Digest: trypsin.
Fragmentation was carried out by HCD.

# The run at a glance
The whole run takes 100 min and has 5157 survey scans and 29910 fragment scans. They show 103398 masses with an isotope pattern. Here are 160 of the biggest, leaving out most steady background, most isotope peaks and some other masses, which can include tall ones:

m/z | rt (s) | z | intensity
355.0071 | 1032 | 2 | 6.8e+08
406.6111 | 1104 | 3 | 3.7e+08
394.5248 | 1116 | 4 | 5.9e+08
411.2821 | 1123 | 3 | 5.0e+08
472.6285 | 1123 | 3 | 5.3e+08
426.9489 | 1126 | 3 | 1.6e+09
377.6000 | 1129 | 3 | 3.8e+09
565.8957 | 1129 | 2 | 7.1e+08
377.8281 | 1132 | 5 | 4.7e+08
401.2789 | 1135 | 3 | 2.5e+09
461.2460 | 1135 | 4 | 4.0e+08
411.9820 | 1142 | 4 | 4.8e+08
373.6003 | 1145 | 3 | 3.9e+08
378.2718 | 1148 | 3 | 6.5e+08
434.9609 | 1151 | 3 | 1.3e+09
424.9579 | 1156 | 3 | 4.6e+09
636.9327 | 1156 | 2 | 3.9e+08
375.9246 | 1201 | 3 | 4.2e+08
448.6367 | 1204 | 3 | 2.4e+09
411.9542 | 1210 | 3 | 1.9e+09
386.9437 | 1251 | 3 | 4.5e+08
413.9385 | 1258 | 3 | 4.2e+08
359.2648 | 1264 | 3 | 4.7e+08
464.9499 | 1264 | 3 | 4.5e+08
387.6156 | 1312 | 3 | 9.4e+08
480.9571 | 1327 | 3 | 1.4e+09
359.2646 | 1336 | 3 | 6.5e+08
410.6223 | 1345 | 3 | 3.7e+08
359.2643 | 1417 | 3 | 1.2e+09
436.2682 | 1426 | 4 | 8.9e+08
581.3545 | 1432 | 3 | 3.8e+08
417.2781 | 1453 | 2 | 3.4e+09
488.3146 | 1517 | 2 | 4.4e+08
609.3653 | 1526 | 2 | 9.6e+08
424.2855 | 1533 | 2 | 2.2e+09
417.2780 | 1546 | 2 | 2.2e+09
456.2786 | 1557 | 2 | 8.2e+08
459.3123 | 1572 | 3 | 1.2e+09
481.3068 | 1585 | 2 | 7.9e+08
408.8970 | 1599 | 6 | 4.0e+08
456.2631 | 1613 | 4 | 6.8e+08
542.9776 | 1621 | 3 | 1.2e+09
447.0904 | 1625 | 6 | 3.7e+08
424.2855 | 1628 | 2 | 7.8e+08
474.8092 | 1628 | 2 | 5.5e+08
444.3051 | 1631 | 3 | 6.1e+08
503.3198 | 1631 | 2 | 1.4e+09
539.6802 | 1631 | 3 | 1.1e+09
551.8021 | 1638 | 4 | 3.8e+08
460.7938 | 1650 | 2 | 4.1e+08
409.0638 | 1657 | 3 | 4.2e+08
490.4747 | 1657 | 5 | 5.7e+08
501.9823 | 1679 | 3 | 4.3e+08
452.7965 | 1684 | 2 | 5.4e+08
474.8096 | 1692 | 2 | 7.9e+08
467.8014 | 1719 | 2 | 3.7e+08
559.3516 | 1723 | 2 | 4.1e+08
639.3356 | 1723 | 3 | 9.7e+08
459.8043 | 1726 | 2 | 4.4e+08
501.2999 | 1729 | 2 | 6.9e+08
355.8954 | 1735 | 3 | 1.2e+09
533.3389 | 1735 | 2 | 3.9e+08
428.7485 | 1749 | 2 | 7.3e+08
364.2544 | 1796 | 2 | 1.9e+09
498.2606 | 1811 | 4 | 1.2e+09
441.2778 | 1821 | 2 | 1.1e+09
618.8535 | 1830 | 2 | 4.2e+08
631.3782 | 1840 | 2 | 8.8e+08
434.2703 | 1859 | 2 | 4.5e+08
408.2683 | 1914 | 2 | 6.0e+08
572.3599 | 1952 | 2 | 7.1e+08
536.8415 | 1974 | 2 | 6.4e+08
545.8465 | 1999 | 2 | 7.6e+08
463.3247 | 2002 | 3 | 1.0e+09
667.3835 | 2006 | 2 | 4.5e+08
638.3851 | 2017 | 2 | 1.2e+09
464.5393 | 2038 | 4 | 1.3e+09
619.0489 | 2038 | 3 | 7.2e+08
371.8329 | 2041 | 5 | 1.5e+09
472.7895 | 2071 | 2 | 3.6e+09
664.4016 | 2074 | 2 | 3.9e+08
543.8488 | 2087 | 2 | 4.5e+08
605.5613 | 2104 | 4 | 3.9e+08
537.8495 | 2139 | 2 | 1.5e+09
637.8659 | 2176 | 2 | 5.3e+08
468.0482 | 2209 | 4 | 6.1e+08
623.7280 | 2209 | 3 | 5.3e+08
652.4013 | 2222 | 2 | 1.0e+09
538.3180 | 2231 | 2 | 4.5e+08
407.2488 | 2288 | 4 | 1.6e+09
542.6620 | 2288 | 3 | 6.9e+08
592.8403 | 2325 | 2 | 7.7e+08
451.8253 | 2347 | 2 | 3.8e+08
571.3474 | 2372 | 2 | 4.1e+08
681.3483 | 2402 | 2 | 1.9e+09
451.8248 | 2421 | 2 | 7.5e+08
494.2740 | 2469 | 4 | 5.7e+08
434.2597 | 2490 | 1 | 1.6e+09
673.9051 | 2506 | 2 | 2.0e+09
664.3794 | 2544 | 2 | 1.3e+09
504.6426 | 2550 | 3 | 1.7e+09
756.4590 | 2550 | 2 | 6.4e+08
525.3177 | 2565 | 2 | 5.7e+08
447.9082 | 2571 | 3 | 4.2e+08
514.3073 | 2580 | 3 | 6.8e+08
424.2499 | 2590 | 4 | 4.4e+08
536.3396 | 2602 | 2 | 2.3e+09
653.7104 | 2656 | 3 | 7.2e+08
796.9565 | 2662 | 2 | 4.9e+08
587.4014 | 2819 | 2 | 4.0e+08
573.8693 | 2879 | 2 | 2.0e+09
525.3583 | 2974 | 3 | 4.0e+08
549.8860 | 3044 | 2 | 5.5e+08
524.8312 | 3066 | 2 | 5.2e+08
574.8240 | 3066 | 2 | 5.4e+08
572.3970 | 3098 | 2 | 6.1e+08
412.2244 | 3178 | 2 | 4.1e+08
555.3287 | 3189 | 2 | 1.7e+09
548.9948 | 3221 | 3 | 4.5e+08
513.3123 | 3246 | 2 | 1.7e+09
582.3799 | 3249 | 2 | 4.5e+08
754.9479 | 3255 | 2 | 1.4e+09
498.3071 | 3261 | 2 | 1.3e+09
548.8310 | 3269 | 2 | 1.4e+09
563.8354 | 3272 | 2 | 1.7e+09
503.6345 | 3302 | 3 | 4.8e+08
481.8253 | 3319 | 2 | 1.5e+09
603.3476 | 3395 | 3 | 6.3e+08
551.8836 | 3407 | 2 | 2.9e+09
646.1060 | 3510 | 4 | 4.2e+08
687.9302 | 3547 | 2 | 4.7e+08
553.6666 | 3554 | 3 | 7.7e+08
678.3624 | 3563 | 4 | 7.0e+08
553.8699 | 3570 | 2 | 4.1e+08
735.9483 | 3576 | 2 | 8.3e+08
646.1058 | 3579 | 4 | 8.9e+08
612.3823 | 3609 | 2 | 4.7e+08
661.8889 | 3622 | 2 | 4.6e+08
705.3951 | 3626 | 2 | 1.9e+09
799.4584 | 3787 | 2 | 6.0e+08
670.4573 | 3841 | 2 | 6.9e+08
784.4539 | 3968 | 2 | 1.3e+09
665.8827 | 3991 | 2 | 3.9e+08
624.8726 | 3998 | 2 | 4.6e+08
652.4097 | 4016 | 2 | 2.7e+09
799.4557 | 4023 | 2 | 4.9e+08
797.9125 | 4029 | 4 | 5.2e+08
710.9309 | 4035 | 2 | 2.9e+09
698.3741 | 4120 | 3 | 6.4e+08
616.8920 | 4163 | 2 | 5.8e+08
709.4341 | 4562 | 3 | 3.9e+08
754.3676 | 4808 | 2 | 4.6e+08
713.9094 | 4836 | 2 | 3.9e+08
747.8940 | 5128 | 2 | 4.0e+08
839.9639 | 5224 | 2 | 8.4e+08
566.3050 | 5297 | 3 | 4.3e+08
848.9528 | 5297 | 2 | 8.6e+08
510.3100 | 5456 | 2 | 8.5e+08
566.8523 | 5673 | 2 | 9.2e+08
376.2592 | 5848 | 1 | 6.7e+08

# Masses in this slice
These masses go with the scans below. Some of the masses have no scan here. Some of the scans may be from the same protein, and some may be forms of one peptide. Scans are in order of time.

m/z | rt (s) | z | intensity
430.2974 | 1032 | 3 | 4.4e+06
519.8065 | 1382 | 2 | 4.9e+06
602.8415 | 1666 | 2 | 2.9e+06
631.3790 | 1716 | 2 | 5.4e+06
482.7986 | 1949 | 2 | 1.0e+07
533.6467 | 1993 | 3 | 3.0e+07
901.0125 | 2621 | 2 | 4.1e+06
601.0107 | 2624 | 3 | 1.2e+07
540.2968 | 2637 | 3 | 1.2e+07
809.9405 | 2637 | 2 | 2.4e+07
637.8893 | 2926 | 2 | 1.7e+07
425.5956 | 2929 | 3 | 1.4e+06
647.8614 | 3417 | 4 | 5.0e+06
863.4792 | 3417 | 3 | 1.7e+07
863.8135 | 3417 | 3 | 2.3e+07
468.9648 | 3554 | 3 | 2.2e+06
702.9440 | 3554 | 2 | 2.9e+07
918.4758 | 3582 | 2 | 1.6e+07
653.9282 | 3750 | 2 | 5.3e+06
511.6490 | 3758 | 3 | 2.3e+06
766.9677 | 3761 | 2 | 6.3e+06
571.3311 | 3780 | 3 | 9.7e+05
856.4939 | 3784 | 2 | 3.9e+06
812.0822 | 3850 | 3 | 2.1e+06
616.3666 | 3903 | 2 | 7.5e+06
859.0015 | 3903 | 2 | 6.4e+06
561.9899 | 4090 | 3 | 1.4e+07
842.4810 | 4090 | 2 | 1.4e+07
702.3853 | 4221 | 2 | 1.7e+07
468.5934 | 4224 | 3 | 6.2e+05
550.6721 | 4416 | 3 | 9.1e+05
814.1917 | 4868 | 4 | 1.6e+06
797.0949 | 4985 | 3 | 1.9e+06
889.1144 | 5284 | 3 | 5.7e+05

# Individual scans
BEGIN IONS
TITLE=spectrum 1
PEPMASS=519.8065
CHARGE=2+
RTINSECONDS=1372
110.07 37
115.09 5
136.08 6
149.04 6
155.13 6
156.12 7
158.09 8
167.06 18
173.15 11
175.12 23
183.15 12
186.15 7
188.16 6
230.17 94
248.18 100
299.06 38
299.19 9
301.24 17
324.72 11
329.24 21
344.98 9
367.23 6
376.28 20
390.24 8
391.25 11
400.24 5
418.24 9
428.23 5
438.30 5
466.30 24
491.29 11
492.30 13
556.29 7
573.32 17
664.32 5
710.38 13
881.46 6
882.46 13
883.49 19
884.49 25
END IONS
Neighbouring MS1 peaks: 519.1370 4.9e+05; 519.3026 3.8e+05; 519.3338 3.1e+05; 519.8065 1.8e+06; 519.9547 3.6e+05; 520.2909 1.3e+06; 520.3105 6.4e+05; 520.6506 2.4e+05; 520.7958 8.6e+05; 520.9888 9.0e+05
Interpretation: [TMT6plex]-VHPIGMR, 95%
What each peak is: intact tag (230.17), Imm-H (110.07), b2 (466.30), y1 (175.12), b1 (329.24), a1 (301.24), y5 (573.32), y6 (710.38), y1-NH3 (158.09), y5-NH3 (556.29), b5²⁺ (367.23), a2 (438.30)

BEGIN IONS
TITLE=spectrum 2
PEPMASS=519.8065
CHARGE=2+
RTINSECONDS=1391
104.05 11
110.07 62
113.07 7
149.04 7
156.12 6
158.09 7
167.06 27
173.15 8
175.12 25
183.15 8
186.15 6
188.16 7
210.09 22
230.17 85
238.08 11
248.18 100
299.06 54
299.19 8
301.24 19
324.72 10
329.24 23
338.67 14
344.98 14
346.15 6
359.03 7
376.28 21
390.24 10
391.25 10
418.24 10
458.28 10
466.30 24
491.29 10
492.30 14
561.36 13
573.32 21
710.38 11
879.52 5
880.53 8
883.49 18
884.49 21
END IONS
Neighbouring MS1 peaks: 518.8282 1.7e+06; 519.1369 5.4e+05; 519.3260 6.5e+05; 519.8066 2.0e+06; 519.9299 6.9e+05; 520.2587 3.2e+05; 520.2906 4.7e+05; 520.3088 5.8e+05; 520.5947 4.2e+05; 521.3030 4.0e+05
Same precursor as scan 1 and at about the same time. The peaks in common include that scan's b1, b2, y1, y5 and y6.
Interpretation: [TMT6plex]-VHPIGMR, 80%
What each peak is: intact tag (230.17), Imm-H (110.07), y1 (175.12), b2 (466.30), b1 (329.24), y5 (573.32), a1 (301.24), y6 (710.38), Imm-M (104.05), y1-NH3 (158.09), y3-NH3 (346.15)

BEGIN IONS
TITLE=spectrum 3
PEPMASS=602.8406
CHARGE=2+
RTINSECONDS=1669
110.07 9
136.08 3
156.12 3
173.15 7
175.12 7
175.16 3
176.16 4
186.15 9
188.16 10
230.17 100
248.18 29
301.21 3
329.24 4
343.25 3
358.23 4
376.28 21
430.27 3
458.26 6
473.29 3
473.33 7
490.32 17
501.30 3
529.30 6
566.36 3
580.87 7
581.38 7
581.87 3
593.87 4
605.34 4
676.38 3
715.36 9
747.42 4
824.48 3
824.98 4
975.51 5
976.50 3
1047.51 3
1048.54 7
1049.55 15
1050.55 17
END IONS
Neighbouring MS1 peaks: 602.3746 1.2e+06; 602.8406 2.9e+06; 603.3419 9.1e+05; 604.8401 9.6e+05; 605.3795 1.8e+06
Interpretation: [TMT6plex]-PMAADNK[TMT6plex], 99%
What each peak is: intact tag (230.17), y1 (376.28), y2 (490.32), b5 (715.36), b3 (529.30), b2 (458.26), y3 (605.34), y5 (747.42), a2 (430.27), y4 (676.38), y2-NH3 (473.29), a3 (501.30)

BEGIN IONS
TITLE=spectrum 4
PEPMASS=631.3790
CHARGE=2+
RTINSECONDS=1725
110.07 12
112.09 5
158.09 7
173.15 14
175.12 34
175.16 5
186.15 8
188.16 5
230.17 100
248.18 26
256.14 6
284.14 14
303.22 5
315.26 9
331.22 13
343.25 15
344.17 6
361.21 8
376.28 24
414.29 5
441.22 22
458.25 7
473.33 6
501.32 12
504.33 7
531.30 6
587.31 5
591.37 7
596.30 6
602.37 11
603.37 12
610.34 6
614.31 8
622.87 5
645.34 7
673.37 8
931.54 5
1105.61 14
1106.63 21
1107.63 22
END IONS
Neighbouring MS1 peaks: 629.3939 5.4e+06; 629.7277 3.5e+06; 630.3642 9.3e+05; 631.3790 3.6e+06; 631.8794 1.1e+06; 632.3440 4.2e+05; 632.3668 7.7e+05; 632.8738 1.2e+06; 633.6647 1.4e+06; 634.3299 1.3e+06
Interpretation: [TMT6plex]-TAENLQK[TMT6plex], 90%
What each peak is: intact tag (230.17), y1 (376.28), b1 (331.22), b4 (645.34), y2 (504.33), b3 (531.30), a1 (303.22), prec-NH3²⁺ (622.87), y6 (931.54)

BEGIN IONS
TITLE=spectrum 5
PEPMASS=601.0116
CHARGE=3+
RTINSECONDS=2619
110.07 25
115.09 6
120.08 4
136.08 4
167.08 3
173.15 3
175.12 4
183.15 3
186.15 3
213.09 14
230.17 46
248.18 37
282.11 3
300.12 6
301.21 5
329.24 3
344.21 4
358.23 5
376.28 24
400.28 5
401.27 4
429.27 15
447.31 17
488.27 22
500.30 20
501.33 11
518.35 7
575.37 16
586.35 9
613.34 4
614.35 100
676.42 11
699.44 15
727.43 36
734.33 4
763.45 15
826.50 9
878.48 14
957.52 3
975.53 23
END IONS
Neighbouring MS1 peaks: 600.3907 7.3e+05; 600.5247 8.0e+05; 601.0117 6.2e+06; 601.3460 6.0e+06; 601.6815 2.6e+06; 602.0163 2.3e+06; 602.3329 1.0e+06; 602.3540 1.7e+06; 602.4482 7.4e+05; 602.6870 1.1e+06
Interpretation: [TMT6plex]-AGAANIVPN[Deamidated]STGAAK[TMT6plex], 90%
What each peak is: b5 (614.35), intact tag (230.17), b6 (727.43), y1 (376.28), y8 (975.53), y8²⁺ (488.27), b4 (500.30), y2 (447.31), y4 (575.37), y6 (763.45), a6 (699.44), b3 (429.27), y7 (878.48), PN[Deamidated] internal (213.09), y3-NH3 (501.33), y5 (676.42), b7 (826.50), a5 (586.35), y3 (518.35), PN[Deamidated]S internal (300.12), b1 (301.21), b2 (358.23), a3 (401.27), y8-H2O (957.52), PN[Deamidated]S-H2O internal (282.11)

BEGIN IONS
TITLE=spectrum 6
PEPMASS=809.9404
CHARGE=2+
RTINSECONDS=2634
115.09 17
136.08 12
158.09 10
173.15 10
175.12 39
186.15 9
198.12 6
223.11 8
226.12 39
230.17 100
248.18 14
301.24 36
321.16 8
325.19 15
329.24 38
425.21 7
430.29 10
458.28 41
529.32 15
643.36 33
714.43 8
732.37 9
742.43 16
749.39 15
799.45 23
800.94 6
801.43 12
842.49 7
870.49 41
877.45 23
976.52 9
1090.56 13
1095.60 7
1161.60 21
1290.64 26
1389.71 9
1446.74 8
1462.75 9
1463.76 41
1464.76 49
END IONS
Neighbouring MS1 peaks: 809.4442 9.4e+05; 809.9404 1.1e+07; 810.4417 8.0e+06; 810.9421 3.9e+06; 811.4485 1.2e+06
Interpretation: [TMT6plex]-VEANVGAPQVSYR, 99%
What each peak is: intact tag (230.17), b7 (870.49), b2 (458.28), y1 (175.12), PQ internal (226.12), b1 (329.24), a1 (301.24), b4 (643.36), y12 (1290.64), b6 (799.45), y8 (877.45), y11 (1161.60), b5 (742.43), y6 (749.39), PQV internal (325.19), b3 (529.32), y10 (1090.56), Imm-Y (136.08), prec-NH3²⁺ (801.43), y1-NH3 (158.09), a2 (430.29), y9 (976.52), y6-NH3 (732.37), y2-NH3 (321.16), a5 (714.43), y3 (425.21), a7 (842.49), b9 (1095.60), PQ-CO internal (198.12), prec-H2O²⁺ (800.94)

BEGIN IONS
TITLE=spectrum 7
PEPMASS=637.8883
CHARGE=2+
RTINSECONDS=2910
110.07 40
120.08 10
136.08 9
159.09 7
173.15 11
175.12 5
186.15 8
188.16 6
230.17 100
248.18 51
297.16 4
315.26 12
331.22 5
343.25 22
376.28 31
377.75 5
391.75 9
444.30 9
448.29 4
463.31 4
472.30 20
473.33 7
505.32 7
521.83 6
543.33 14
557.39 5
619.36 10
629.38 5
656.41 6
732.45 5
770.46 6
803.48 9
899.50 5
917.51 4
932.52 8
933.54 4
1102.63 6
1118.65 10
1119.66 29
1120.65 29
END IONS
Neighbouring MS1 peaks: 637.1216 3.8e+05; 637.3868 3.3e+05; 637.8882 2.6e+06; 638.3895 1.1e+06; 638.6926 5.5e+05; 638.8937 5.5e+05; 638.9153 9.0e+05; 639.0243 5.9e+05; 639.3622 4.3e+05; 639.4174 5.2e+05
Interpretation: [TMT6plex]-LEALNEK[TMT6plex], 99%
What each peak is: intact tag (230.17), y1 (376.28), b1 (343.25), b2 (472.30), b3 (543.33), a1 (315.26), y3 (619.36), a2 (444.30), y5 (803.48), y6 (932.52), y2 (505.32), b5 (770.46), b4 (656.41), prec-NH3²⁺ (629.38), y4 (732.45), b6 (899.50)

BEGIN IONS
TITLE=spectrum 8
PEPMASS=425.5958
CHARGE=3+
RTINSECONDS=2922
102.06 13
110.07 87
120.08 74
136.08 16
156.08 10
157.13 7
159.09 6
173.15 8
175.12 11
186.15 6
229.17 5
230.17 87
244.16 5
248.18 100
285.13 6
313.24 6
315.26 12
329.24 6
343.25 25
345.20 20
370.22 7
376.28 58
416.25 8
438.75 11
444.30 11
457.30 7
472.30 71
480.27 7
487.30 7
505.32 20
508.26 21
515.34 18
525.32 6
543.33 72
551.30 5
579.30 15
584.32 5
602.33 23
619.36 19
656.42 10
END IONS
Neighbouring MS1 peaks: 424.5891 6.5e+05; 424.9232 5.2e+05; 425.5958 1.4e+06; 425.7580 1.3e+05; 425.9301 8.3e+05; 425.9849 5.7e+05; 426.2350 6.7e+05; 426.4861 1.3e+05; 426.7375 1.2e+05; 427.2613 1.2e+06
The same neutral mass as scan 7, in a different charge state and at about the same time. Shared peaks include that scan's b1, b2, b3, b4, y1, y2 and y3.
Interpretation: [TMT6plex]-LEALNEK[TMT6plex], 99%
What each peak is: intact tag (230.17), b3 (543.33), b2 (472.30), y1 (376.28), b1 (343.25), y3-NH3 (602.33), y2 (505.32), y3 (619.36), a3 (515.34), Imm-E (102.06), a1 (315.26), a2 (444.30), b4 (656.42), y2-H2O (487.30), b3-H2O (525.32), y2-H2O²⁺ (244.16)

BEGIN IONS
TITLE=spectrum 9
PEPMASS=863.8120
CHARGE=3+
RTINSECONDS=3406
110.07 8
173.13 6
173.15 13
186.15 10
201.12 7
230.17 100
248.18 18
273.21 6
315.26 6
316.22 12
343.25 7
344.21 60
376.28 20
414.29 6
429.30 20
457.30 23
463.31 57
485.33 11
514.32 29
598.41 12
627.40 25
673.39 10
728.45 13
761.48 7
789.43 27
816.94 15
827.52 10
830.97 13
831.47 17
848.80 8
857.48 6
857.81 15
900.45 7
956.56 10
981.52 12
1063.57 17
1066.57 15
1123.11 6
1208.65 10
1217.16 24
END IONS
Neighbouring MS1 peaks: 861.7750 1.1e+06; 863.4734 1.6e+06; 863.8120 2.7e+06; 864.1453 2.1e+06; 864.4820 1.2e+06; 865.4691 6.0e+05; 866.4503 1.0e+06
Interpretation: [TMT6plex]-NIGITVEGTEVTVTRPNDSK[TMT6plex] via the M+1 peak, 99%
What each peak is: intact tag (230.17), b1 (344.21), y2 (463.31), b3 (514.32), y5 (789.43), b4 (627.40), b2 (457.30), a2 (429.30), y1 (376.28), b18²⁺ (1063.57), y13²⁺ (816.94), prec-NH3³⁺ (857.81), y18²⁺ (1066.57), b5 (728.45), a1 (316.22), y16²⁺ (981.52), b7 (956.56), b6 (827.52), y10²⁺ (673.39), TV internal (201.12), y19²⁺ (1123.11), prec-H2O³⁺ (857.48), TV-CO internal (173.13)

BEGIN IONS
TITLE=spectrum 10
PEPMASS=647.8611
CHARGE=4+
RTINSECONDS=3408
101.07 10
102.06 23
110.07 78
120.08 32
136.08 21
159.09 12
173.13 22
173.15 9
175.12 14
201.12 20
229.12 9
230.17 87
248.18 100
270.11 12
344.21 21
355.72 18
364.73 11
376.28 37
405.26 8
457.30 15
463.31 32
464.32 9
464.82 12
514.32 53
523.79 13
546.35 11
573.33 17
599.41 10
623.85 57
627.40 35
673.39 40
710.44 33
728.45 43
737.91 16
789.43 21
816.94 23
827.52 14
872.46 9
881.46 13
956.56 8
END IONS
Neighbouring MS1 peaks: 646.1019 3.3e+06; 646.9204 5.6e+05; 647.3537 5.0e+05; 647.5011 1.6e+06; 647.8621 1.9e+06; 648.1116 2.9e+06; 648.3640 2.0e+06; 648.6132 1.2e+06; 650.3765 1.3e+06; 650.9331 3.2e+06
Interpretation: [TMT6plex]-NIGITVEGTEVTVTRPNDSK[TMT6plex], 99%
What each peak is: intact tag (230.17), y9²⁺ (623.85), b3 (514.32), b5 (728.45), y10²⁺ (673.39), y1 (376.28), b4 (627.40), b5-H2O (710.44), y2 (463.31), Imm-E (102.06), y13²⁺ (816.94), TV-CO internal (173.13), b1 (344.21), y5 (789.43), TV internal (201.12), y8²⁺ (573.33), y11²⁺ (737.91), b2 (457.30), b6 (827.52), y14²⁺ (881.46), y7²⁺ (523.79), a4 (599.41), VE internal (229.12), y14-H2O²⁺ (872.46), b7 (956.56)

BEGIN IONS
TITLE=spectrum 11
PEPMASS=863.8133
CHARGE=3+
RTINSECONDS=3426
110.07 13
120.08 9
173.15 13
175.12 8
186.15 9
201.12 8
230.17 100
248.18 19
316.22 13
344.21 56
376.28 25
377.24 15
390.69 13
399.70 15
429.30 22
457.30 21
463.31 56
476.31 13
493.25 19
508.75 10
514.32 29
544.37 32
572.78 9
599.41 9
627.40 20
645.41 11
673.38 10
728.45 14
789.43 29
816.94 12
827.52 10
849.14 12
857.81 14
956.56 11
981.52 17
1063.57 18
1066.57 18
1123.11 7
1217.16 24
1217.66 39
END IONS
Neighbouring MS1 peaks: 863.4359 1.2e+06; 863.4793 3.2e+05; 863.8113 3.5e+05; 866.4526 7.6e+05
Interpretation: [TMT6plex]-NIGITVEGTEVTVTRPNDSK[TMT6plex] via the M+1 peak, 99%
What each peak is: intact tag (230.17), b1 (344.21), y2 (463.31), y5 (789.43), b3 (514.32), y1 (376.28), a2 (429.30), b2 (457.30), b4 (627.40), y18²⁺ (1066.57), b18²⁺ (1063.57), y16²⁺ (981.52), prec-NH3³⁺ (857.81), b5 (728.45), a1 (316.22), y13²⁺ (816.94), b7 (956.56), b6 (827.52), y10²⁺ (673.38), a4 (599.41), TV internal (201.12), y19²⁺ (1123.11)

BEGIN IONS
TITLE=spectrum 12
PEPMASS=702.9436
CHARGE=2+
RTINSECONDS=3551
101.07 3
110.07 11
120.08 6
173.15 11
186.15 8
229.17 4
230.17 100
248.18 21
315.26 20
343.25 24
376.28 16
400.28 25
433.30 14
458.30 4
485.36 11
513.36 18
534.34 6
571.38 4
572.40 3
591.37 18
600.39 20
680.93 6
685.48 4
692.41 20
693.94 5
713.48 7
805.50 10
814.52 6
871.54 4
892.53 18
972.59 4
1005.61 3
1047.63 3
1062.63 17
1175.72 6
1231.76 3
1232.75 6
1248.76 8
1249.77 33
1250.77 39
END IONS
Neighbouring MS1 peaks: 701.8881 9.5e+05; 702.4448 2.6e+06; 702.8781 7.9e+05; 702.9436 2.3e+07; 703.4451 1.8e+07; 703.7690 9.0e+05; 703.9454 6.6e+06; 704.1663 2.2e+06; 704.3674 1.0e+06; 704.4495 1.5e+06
Interpretation: [TMT6plex]-LGLSLTGTGK[TMT6plex], 99%
What each peak is: intact tag (230.17), b2 (400.28), b1 (343.25), y5 (692.41), b4 (600.39), a1 (315.26), y7 (892.53), b3 (513.36), y4 (591.37), y9 (1062.63), y1 (376.28), y2 (433.30), a3 (485.36), y6 (805.50), b5 (713.48), y3 (534.34), b6 (814.52), prec-H2O²⁺ (693.94), a5 (685.48), b7 (871.54), b8 (972.59), a4 (572.40), y8 (1005.61)

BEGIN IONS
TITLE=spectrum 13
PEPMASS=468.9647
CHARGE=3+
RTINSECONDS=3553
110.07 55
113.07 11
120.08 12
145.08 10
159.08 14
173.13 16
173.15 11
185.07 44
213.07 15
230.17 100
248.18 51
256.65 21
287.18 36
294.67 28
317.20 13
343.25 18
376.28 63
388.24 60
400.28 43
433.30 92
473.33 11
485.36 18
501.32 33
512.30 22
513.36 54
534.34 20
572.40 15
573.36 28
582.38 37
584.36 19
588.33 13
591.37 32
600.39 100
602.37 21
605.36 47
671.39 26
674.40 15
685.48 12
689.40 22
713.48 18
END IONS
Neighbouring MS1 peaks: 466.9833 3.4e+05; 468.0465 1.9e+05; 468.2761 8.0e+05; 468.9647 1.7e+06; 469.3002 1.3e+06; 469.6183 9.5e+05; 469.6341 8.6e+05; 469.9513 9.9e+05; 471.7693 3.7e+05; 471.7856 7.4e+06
Same neutral mass as scan 12, in a different charge state and at about the same time. Shared peaks include that scan's b2, b3, b4, b5, y1, y2, y3 and y4.
Interpretation: [TMT6plex]-LGLSLTGTGK[TMT6plex], 99%
What each peak is: intact tag (230.17), b4 (600.39), y2 (433.30), y1 (376.28), b3 (513.36), b2 (400.28), b4-H2O (582.38), y4-H2O²⁺ (287.18), y4 (591.37), y4-H2O (573.36), y3 (534.34), a3 (485.36), b5 (713.48), b1 (343.25), a4 (572.40), y5-H2O (674.40), TG internal (159.08), a5 (685.48)

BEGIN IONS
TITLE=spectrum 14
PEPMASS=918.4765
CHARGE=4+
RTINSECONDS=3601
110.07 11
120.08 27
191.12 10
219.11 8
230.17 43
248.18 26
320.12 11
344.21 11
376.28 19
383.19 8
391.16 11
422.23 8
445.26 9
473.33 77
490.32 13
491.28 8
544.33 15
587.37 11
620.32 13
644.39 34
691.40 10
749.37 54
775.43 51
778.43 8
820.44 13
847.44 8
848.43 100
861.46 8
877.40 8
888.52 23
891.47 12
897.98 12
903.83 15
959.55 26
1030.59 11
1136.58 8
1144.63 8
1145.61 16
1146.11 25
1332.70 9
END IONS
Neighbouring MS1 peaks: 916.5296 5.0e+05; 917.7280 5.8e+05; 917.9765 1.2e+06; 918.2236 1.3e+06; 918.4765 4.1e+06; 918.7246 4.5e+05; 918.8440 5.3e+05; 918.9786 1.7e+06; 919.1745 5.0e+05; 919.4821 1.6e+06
Interpretation: [TMT6plex]-SQVFSTAADNQPAVDIHVLQGERPMAADNK[TMT6plex] via the M+3 peak, 50% / [TMT6plex]-SQVFSTAADN[Deamidated]QPAVDIHVLQGERPMAADNK[TMT6plex] via the M+2 peak, 30% / [TMT6plex]-SQVFSTAADNQ[Deamidated]PAVDIHVLQGERPMAADNK[TMT6plex] via the M+2 peak, 10%
What each peak is for the leading candidate: intact tag (230.17), Imm-F (120.08), y19²⁺ isotope (1146.11), y1 (376.28), y19²⁺ (1145.61), b3 (544.33), y13-H2O²⁺ (820.44), y2 (490.32), y14²⁺ (897.98), Imm-H (110.07), b4 (691.40), b2 (445.26), b9 (1136.58), b5 (778.43), PAVD internal (383.19), b6-H2O (861.46)

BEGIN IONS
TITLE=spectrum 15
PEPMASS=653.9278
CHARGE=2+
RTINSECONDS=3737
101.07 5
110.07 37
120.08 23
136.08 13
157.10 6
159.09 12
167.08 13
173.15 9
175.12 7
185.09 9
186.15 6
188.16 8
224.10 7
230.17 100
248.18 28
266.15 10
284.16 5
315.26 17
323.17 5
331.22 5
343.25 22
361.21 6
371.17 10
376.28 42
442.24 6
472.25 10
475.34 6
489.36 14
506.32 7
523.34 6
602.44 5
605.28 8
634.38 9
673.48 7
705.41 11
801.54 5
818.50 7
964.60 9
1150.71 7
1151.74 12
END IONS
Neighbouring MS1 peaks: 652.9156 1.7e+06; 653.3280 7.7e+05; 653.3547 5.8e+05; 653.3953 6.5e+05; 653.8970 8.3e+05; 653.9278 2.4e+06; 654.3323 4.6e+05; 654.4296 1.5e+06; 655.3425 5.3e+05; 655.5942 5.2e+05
Interpretation: [TMT6plex]-IYQAILK[TMT6plex], 85% / [TMT6plex]-LYQALLK[TMT6plex], 15%
What each peak is for the leading candidate: intact tag (230.17), y1 (376.28), b1 (343.25), a1 (315.26), y2 (489.36), Imm-Y (136.08), b4 (705.41), b3 (634.38), y6 (964.60), b5 (818.50), y4 (673.48), b2 (506.32), y3 (602.44), y5 (801.54), Imm-Q (101.07)

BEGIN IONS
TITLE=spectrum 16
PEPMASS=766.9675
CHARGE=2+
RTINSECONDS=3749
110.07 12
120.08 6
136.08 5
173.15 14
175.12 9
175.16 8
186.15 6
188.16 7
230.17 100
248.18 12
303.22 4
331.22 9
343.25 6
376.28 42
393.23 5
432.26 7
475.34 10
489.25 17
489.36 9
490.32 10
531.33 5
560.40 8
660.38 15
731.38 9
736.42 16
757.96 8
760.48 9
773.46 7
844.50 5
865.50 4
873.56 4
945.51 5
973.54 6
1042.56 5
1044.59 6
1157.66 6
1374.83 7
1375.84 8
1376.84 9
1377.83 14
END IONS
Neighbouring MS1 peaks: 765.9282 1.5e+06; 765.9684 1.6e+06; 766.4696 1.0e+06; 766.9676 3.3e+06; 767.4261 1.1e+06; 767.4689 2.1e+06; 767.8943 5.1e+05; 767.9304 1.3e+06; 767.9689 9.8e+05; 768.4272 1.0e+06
Interpretation: [TMT6plex]-TTVEIAEALK[TMT6plex], 99%
What each peak is: intact tag (230.17), y1 (376.28), b4 (660.38), y2 (489.36), y5 (760.48), b1 (331.22), y3 (560.40), prec-H2O²⁺ (757.96), b2 (432.26), b5 (773.46), b7 (973.54), b9 (1157.66), b8 (1044.59), b6 (844.50), b3 (531.33), y6 (873.56), a1 (303.22)

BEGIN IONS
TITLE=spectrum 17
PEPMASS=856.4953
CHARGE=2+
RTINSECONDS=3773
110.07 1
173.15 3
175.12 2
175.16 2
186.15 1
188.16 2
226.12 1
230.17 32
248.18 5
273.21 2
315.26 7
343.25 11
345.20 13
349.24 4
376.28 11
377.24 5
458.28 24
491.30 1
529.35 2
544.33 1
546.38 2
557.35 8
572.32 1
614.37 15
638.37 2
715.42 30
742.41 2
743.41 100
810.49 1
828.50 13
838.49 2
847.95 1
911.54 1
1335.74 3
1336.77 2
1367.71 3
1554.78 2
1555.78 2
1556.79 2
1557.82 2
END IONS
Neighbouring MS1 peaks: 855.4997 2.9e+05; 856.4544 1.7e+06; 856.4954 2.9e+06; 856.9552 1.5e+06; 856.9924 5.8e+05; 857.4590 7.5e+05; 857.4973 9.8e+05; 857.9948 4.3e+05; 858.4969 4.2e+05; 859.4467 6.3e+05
Interpretation: [TMT6plex]-FPGGNVTTYGLK[TMT6plex], 90%
What each peak is: intact tag (230.17), y1 (376.28), b1 (377.24), a1 (349.24), y11 (1335.74), y3 (546.38), y3-NH3 (529.35), y5 (810.49), y6 (911.54)

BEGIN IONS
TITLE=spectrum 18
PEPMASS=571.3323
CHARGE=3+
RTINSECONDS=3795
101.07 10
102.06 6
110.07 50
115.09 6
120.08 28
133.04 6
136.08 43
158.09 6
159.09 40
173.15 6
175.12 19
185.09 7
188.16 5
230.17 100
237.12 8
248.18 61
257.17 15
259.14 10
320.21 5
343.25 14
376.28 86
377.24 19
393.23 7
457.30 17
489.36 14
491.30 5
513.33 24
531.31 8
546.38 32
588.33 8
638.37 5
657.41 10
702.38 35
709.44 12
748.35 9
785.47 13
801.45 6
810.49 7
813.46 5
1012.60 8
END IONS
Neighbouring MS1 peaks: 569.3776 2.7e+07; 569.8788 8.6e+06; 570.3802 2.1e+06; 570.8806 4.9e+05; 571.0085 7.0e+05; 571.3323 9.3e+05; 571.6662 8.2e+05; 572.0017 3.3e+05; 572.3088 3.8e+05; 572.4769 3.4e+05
The same neutral mass as scan 17, at another charge and at about the same time. The peaks in common include that scan's b1, y1, y3 and y5.
Interpretation: [TMT6plex]-FPGGNVTTYGLK[TMT6plex], 99%
What each peak is: intact tag (230.17), y1 (376.28), Imm-Y (136.08), b5 (702.38), y3 (546.38), Imm-F (120.08), b1 (377.24), y2 (489.36), y4 (709.44), b4 (588.33), b3 (531.31), y5 (810.49), b6 (801.45)
Apparently also in the isolation window: [TMT6plex]-INLSQLNWHK[TMT6plex] [z=3] - b2 (457.30), y2 (513.33), b4 (657.41), b5 (785.47), y4 (813.46), b7 (1012.60)

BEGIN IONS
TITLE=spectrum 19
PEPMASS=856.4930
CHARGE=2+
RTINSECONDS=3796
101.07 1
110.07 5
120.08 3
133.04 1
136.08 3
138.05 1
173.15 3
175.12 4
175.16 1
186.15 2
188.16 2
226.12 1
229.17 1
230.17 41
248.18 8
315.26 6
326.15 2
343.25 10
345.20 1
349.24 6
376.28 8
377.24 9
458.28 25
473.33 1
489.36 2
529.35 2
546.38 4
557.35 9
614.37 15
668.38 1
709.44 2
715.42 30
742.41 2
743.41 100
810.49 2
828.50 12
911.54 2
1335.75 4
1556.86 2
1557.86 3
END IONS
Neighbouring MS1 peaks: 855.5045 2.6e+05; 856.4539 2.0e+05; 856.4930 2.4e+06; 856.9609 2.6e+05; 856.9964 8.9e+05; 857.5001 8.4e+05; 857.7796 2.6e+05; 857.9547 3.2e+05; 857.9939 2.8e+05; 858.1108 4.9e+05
Same neutral mass as scan 18, in a different charge state and at about the same time. The peaks in common include that scan's b1, y1, y2, y3, y4 and y5.
Interpretation: [TMT6plex]-FPGGNVTTYGLK[TMT6plex], 90%
What each peak is: intact tag (230.17), b1 (377.24), y1 (376.28), a1 (349.24), y11 (1335.75), y3 (546.38), Imm-Y (136.08), Imm-F (120.08), y5 (810.49), y4 (709.44), y6 (911.54), y3-NH3 (529.35), y2 (489.36), y11²⁺ (668.38)

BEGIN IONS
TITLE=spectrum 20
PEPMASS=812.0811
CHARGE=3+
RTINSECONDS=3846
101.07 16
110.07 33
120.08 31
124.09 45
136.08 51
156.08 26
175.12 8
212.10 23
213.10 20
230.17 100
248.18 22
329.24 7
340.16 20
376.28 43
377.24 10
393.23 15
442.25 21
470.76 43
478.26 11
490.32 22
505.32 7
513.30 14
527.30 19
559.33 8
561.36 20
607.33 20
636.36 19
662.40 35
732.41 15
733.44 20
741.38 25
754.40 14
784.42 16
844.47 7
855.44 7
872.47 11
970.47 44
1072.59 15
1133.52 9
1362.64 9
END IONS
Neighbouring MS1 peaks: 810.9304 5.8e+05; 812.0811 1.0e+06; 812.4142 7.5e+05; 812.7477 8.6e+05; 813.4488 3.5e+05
Interpretation: [TMT6plex]-FTEFTDYTQPNQATANK[TMT6plex], 99%
What each peak is: intact tag (230.17), Imm-Y (136.08), b6 (970.47), y1 (376.28), y4 (662.40), Imm-F (120.08), y2 (490.32), y3 (561.36), b3 (607.33), y5 (733.44), QPN internal (340.16), Imm-Q (101.07), y8 (1072.59), b4 (754.40), b1 (377.24), b9 (1362.64), b5 (855.44), y6-NH3 (844.47)

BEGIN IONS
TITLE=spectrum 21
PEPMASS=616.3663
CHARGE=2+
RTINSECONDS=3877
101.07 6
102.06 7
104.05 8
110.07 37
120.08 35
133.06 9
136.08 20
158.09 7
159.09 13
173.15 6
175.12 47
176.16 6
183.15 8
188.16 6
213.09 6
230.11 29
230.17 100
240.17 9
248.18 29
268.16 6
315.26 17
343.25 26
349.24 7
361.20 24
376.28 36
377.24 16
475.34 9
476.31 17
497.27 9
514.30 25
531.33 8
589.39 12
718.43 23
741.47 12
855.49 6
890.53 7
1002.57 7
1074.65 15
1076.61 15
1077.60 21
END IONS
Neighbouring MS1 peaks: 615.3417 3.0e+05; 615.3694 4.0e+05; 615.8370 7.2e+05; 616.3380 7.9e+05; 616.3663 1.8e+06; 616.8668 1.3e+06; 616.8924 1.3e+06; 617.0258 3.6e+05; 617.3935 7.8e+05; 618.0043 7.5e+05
Interpretation: [TMT6plex]-FVIEPLER, 99%
What each peak is: intact tag (230.17), y1 (175.12), Imm-F (120.08), y4 (514.30), b4 (718.43), b2 (476.31), b1 (377.24), b3 (589.39), y4-NH3 (497.27), Imm-E (102.06), y1-NH3 (158.09), a1 (349.24), y7 (855.49)

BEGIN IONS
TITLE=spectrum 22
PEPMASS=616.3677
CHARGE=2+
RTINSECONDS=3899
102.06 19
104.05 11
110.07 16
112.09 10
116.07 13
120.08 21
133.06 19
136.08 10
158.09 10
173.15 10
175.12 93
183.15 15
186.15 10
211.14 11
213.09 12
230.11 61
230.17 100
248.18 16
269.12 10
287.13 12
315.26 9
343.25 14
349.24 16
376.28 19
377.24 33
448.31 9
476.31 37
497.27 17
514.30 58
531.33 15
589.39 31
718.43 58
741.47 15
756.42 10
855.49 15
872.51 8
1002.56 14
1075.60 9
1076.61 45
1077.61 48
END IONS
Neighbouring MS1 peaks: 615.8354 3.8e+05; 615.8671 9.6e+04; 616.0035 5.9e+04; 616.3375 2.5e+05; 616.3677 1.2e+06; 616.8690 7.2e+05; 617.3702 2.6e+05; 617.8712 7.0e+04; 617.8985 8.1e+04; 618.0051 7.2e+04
The same precursor as scan 21 and at about the same time. The peaks in common include scan 21's b1, b2, b3, b4, y1, y4 and y7.
Interpretation: [TMT6plex]-FVIEPLER, 99%
What each peak is: intact tag (230.17), y1 (175.12), y4 (514.30), b4 (718.43), b2 (476.31), b1 (377.24), b3 (589.39), Imm-F (120.08), Imm-E (102.06), y4-NH3 (497.27), a1 (349.24), y7 (855.49), PL-CO internal (183.15), y2-NH3 (287.13), PL internal (211.14), Imm-R-NH3 (112.09), y6 (756.42), y1-NH3 (158.09), a2 (448.31)

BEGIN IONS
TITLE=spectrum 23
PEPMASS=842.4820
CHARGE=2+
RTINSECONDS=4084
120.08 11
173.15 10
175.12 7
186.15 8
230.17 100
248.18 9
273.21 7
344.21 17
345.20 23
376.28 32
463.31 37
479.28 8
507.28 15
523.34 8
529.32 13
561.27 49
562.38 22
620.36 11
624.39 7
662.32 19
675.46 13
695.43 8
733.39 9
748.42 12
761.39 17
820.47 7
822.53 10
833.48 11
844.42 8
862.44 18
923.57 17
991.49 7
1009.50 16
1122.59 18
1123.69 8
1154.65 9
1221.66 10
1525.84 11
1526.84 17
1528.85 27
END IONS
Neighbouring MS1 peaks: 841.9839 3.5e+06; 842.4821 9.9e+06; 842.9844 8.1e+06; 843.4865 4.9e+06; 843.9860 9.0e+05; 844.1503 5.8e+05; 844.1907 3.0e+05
Interpretation: [TMT6plex]-DTDTVTFLVSK[TMT6plex], 99%
What each peak is: intact tag (230.17), b3 (561.27), y2 (463.31), y1 (376.28), b1 (345.20), y3 (562.38), b4 (662.32), b8 (1122.59), b6 (862.44), b5 (761.39), y6 (923.57), b7 (1009.50), y4 (675.46), prec-H2O²⁺ (833.48), Imm-F (120.08), y5 (822.53), b9 (1221.66), a5 (733.39), y8 (1123.69), b6-H2O (844.42), b7-H2O (991.49)

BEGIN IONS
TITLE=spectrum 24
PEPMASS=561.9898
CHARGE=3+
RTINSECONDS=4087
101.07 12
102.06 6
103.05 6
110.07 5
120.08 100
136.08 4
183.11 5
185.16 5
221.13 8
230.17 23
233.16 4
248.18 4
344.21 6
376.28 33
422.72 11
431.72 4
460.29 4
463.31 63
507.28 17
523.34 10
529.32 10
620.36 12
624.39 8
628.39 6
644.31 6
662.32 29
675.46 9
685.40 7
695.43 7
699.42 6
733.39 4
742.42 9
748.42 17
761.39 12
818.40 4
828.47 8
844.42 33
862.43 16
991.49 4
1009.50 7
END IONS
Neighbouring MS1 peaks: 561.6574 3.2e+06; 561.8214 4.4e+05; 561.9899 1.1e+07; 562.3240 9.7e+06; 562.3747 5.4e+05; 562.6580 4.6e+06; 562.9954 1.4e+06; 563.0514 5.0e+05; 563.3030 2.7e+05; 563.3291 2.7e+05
The same neutral mass as scan 23, in a different charge state and at about the same time. Recurring here: scan 23's b4, b5, b6, b7, y1, y2 and y4.
Interpretation: [TMT6plex]-DTDTVTFLVSK[TMT6plex], 99%
What each peak is: Imm-F (120.08), y2 (463.31), y1 (376.28), b6-H2O (844.42), b4 (662.32), intact tag (230.17), b6 (862.43), b5 (761.39), y4 (675.46), b7 (1009.50), b4-H2O (644.31), b7-H2O (991.49), a5 (733.39)

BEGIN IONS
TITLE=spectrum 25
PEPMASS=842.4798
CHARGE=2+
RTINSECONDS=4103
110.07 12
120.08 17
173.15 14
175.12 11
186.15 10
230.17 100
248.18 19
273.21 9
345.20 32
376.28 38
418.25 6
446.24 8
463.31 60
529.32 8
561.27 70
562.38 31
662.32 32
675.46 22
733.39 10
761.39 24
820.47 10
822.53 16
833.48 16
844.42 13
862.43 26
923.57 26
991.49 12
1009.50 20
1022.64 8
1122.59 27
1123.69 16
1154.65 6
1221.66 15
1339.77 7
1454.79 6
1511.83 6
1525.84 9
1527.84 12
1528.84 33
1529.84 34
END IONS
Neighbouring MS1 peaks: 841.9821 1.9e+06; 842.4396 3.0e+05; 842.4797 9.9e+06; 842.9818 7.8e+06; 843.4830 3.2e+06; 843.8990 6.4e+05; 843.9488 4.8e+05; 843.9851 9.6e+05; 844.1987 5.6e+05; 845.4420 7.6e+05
The same neutral mass as scan 24, at another charge and at about the same time. Recurring here: scan 24's b4, b5, b6, b7, y1, y2 and y4.
Interpretation: [TMT6plex]-DTDTVTFLVSK[TMT6plex], 99%
What each peak is: intact tag (230.17), b3 (561.27), y2 (463.31), y1 (376.28), b1 (345.20), b4 (662.32), y3 (562.38), b8 (1122.59), b6 (862.43), y6 (923.57), b5 (761.39), y4 (675.46), b7 (1009.50), Imm-F (120.08), y5 (822.53), prec-H2O²⁺ (833.48), y8 (1123.69), b9 (1221.66), b6-H2O (844.42), b7-H2O (991.49), a5 (733.39), b2 (446.24), y7 (1022.64), y10 (1339.77), a2 (418.25)

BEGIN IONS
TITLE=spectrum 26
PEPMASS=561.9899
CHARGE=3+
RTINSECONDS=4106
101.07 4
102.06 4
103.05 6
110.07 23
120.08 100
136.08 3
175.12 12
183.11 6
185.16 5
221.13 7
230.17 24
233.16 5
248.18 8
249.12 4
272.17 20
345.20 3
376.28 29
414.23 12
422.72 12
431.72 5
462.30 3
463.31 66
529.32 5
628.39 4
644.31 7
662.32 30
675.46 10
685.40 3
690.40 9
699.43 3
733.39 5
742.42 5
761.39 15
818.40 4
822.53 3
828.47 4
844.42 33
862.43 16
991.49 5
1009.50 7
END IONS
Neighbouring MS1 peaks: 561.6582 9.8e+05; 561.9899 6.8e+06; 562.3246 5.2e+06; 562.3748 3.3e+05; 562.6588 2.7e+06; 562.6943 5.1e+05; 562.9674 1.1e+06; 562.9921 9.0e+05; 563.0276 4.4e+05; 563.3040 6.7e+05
Same precursor as scan 24 and at about the same time. The peaks in common include that scan's b4, b5, b6, b7, y1, y2 and y4.
Interpretation: [TMT6plex]-DTDTVTFLVSK[TMT6plex], 99%
What each peak is: Imm-F (120.08), y2 (463.31), b6-H2O (844.42), b4 (662.32), y1 (376.28), intact tag (230.17), b6 (862.43), b5 (761.39), y4 (675.46), TF-CO internal (221.13), b4-H2O (644.31), b7 (1009.50), a5 (733.39), b7-H2O (991.49), TF internal (249.12), b1 (345.20), y5 (822.53)

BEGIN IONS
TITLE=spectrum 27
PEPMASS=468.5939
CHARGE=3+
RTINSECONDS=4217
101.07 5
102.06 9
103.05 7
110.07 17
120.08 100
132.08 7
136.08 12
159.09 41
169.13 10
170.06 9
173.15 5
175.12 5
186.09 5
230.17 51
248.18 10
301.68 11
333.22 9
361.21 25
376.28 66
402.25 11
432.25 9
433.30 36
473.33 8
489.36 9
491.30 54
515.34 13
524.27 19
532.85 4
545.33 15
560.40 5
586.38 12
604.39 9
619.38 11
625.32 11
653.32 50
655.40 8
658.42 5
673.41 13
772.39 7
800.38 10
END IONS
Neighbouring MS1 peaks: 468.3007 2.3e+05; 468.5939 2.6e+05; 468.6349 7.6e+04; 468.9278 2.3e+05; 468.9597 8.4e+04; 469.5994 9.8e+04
Interpretation: [TMT6plex]-MYEFLDK[TMT6plex], 99%
What each peak is: Imm-F (120.08), y1 (376.28), y2 (491.30), intact tag (230.17), b3 (653.32), b1 (361.21), b2 (524.27), Imm-Y (136.08), y3-H2O (586.38), a3 (625.32), b4 (800.38), Imm-E (102.06), y3 (604.39), a1 (333.22), a4 (772.39)

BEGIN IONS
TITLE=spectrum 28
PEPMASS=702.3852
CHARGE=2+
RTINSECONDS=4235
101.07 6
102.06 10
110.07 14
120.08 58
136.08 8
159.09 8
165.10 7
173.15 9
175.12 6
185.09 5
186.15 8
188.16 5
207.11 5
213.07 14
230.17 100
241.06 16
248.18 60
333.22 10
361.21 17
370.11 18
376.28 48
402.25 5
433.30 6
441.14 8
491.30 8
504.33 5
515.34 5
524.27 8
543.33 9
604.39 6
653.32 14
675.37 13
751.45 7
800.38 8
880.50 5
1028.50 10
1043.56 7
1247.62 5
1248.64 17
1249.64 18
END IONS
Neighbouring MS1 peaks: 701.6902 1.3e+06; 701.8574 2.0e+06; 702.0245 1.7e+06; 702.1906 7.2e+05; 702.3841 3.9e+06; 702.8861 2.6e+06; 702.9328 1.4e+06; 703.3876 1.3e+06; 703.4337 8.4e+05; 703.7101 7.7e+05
Same neutral mass as scan 27, in a different charge state and at about the same time. The peaks in common include that scan's b1, b2, b3, b4, y1, y2 and y3.
Interpretation: [TMT6plex]-MYEFLDK[TMT6plex], 99%
What each peak is: intact tag (230.17), Imm-F (120.08), y1 (376.28), b1 (361.21), b3 (653.32), a1 (333.22), Imm-E (102.06), b6 (1028.50), Imm-Y (136.08), b4 (800.38), b2 (524.27), y2 (491.30), y6 (1043.56), y4 (751.45), y3 (604.39), y5 (880.50)

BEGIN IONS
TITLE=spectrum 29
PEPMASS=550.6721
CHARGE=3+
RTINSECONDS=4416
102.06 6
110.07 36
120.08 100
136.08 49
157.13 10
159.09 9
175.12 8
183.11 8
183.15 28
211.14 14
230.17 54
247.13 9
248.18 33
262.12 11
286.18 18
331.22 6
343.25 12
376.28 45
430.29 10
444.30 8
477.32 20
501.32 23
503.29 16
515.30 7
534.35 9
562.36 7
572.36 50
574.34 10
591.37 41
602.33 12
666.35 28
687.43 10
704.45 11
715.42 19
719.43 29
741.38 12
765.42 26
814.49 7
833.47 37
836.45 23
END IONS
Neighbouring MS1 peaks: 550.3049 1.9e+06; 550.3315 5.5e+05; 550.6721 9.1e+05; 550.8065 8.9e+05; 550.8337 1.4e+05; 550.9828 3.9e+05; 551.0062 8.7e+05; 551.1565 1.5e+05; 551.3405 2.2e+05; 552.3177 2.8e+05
Interpretation: [TMT6plex]-TVAAFNLLNTK[TMT6plex], 99%
What each peak is: Imm-F (120.08), intact tag (230.17), b4 (572.36), y1 (376.28), y3 (591.37), b6 (833.47), b5 (719.43), b3 (501.32), y2 (477.32), FN internal (262.12), y4 (704.45), y3-NH3 (574.34), b2 (430.29), y4-NH3 (687.43), b1 (331.22)

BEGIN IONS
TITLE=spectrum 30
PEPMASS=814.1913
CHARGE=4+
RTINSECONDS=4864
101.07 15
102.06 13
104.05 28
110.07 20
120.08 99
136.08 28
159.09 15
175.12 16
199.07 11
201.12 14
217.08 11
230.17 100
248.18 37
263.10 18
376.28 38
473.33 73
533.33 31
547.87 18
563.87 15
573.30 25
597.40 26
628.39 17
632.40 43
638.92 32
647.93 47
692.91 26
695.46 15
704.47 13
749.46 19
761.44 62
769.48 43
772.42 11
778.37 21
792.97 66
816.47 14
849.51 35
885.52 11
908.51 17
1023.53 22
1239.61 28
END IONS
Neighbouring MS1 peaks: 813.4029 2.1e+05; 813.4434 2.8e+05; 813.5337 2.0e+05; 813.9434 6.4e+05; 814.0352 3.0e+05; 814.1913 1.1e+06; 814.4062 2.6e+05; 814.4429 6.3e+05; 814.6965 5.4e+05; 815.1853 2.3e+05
Interpretation: [TMT6plex]-FGVVEFDTDMNAISIEEK[TMT6plex]PAQPK[TMT6plex] via the M+1 peak, 99%
What each peak is: intact tag (230.17), Imm-F (120.08), y2 (473.33), y10²⁺ (792.97), b5 (761.44), b4 (632.40), y5 (769.48), y1 (376.28), y11²⁺ (849.51), b3 (533.33), b9 (1239.61), Imm-M (104.05), y8²⁺ (692.91), b7 (1023.53), y9²⁺ (749.46), FD internal (263.10), b6 (908.51), y7²⁺ (628.39), Imm-Q (101.07), y6²⁺ (563.87), IS internal (201.12), Imm-E (102.06), DT-H2O internal (199.07), DT internal (217.08)

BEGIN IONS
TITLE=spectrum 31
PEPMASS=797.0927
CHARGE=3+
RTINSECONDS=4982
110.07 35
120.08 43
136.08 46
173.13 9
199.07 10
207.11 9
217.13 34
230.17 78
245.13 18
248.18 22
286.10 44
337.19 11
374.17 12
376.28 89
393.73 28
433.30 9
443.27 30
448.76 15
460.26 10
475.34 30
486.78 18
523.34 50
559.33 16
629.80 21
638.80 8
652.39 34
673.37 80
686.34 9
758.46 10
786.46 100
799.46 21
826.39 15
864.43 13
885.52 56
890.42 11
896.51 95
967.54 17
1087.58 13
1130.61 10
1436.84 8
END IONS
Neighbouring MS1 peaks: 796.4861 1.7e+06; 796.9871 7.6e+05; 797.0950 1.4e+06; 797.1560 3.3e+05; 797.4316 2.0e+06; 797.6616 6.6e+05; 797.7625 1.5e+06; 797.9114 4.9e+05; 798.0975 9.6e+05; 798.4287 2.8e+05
Interpretation: [TMT6plex]-ETVNIVSDTAYAPFEFK[TMT6plex], 99%
What each peak is: b5 (786.46), y5 (896.51), y1 (376.28), b4 (673.37), intact tag (230.17), b6 (885.52), y2 (523.34), Imm-Y (136.08), Imm-F (120.08), PF-CO internal (217.13), y3 (652.39), y4 (799.46), PF internal (245.13), y6 (967.54), b3 (559.33), y5²⁺ (448.76), b8 (1087.58), PFE internal (374.17), b2 (460.26), a5 (758.46), y7 (1130.61)

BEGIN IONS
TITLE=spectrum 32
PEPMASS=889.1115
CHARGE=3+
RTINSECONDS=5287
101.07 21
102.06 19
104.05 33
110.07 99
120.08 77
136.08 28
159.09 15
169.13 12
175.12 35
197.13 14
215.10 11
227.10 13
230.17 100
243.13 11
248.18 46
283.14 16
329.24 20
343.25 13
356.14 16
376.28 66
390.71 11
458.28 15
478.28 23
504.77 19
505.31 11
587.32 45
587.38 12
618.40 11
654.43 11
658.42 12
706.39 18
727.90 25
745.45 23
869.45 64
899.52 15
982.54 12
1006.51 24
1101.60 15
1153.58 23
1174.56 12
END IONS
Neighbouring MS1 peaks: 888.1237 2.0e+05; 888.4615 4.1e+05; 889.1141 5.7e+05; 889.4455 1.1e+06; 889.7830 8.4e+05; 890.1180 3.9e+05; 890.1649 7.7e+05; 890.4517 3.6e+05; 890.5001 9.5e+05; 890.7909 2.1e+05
Interpretation: [TMT6plex]-VEEPGQIEGNMVFHYLDVFGR, 99%
What each peak is: intact tag (230.17), Imm-H (110.07), Imm-F (120.08), b6 (869.45), b3 (587.32), y1 (175.12), Imm-M (104.05), Imm-Y (136.08), y8 (1006.51), y4 (478.28), y9 (1153.58), Imm-Q (101.07), b1 (329.24), Imm-E (102.06), y6 (706.39), PGQ internal (283.14), EEP internal (356.14), b2 (458.28), EP internal (227.10), b7 (982.54), IE internal (243.13), DV internal (215.10)

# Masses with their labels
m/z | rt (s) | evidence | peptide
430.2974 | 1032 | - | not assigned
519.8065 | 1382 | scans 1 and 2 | [TMT6plex]-VHPIGMR
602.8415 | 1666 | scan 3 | [TMT6plex]-PMAADNK[TMT6plex]
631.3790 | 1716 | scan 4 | [TMT6plex]-TAENLQK[TMT6plex]
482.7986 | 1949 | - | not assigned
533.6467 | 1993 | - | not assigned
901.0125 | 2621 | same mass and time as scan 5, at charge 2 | [TMT6plex]-AGAANIVPN[Deamidated]STGAAK[TMT6plex]
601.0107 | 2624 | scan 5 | [TMT6plex]-AGAANIVPN[Deamidated]STGAAK[TMT6plex]
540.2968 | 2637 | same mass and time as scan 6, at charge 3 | [TMT6plex]-VEANVGAPQVSYR
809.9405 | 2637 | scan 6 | [TMT6plex]-VEANVGAPQVSYR
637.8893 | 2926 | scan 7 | [TMT6plex]-LEALNEK[TMT6plex]
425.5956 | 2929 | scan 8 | [TMT6plex]-LEALNEK[TMT6plex]
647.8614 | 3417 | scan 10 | [TMT6plex]-NIGITVEGTEVTVTRPNDSK[TMT6plex]
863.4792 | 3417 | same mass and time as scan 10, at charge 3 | [TMT6plex]-NIGITVEGTEVTVTRPNDSK[TMT6plex]
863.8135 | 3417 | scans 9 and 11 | [TMT6plex]-NIGITVEGTEVTVTRPNDSK[TMT6plex] via the M+1 peak
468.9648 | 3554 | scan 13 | [TMT6plex]-LGLSLTGTGK[TMT6plex]
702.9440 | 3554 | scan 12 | [TMT6plex]-LGLSLTGTGK[TMT6plex]
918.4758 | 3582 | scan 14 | [TMT6plex]-SQVFSTAADNQPAVDIHVLQGERPMAADNK[TMT6plex] via the M+3 peak (uncertain)
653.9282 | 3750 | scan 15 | [TMT6plex]-IYQAILK[TMT6plex]
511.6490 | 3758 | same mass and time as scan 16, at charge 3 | [TMT6plex]-TTVEIAEALK[TMT6plex]
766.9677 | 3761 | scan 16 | [TMT6plex]-TTVEIAEALK[TMT6plex]
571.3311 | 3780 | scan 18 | [TMT6plex]-FPGGNVTTYGLK[TMT6plex]
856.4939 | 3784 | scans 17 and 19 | [TMT6plex]-FPGGNVTTYGLK[TMT6plex]
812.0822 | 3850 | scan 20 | [TMT6plex]-FTEFTDYTQPNQATANK[TMT6plex]
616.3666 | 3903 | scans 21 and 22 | [TMT6plex]-FVIEPLER
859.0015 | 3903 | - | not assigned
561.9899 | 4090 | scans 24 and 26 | [TMT6plex]-DTDTVTFLVSK[TMT6plex]
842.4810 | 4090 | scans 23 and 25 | [TMT6plex]-DTDTVTFLVSK[TMT6plex]
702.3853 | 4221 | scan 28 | [TMT6plex]-MYEFLDK[TMT6plex]
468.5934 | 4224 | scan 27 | [TMT6plex]-MYEFLDK[TMT6plex]
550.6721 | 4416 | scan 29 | [TMT6plex]-TVAAFNLLNTK[TMT6plex]
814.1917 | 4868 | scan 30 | [TMT6plex]-FGVVEFDTDMNAISIEEK[TMT6plex]PAQPK[TMT6plex] via the M+1 peak
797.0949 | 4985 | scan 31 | [TMT6plex]-ETVNIVSDTAYAPFEFK[TMT6plex]
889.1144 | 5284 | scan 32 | [TMT6plex]-VEEPGQIEGNMVFHYLDVFGR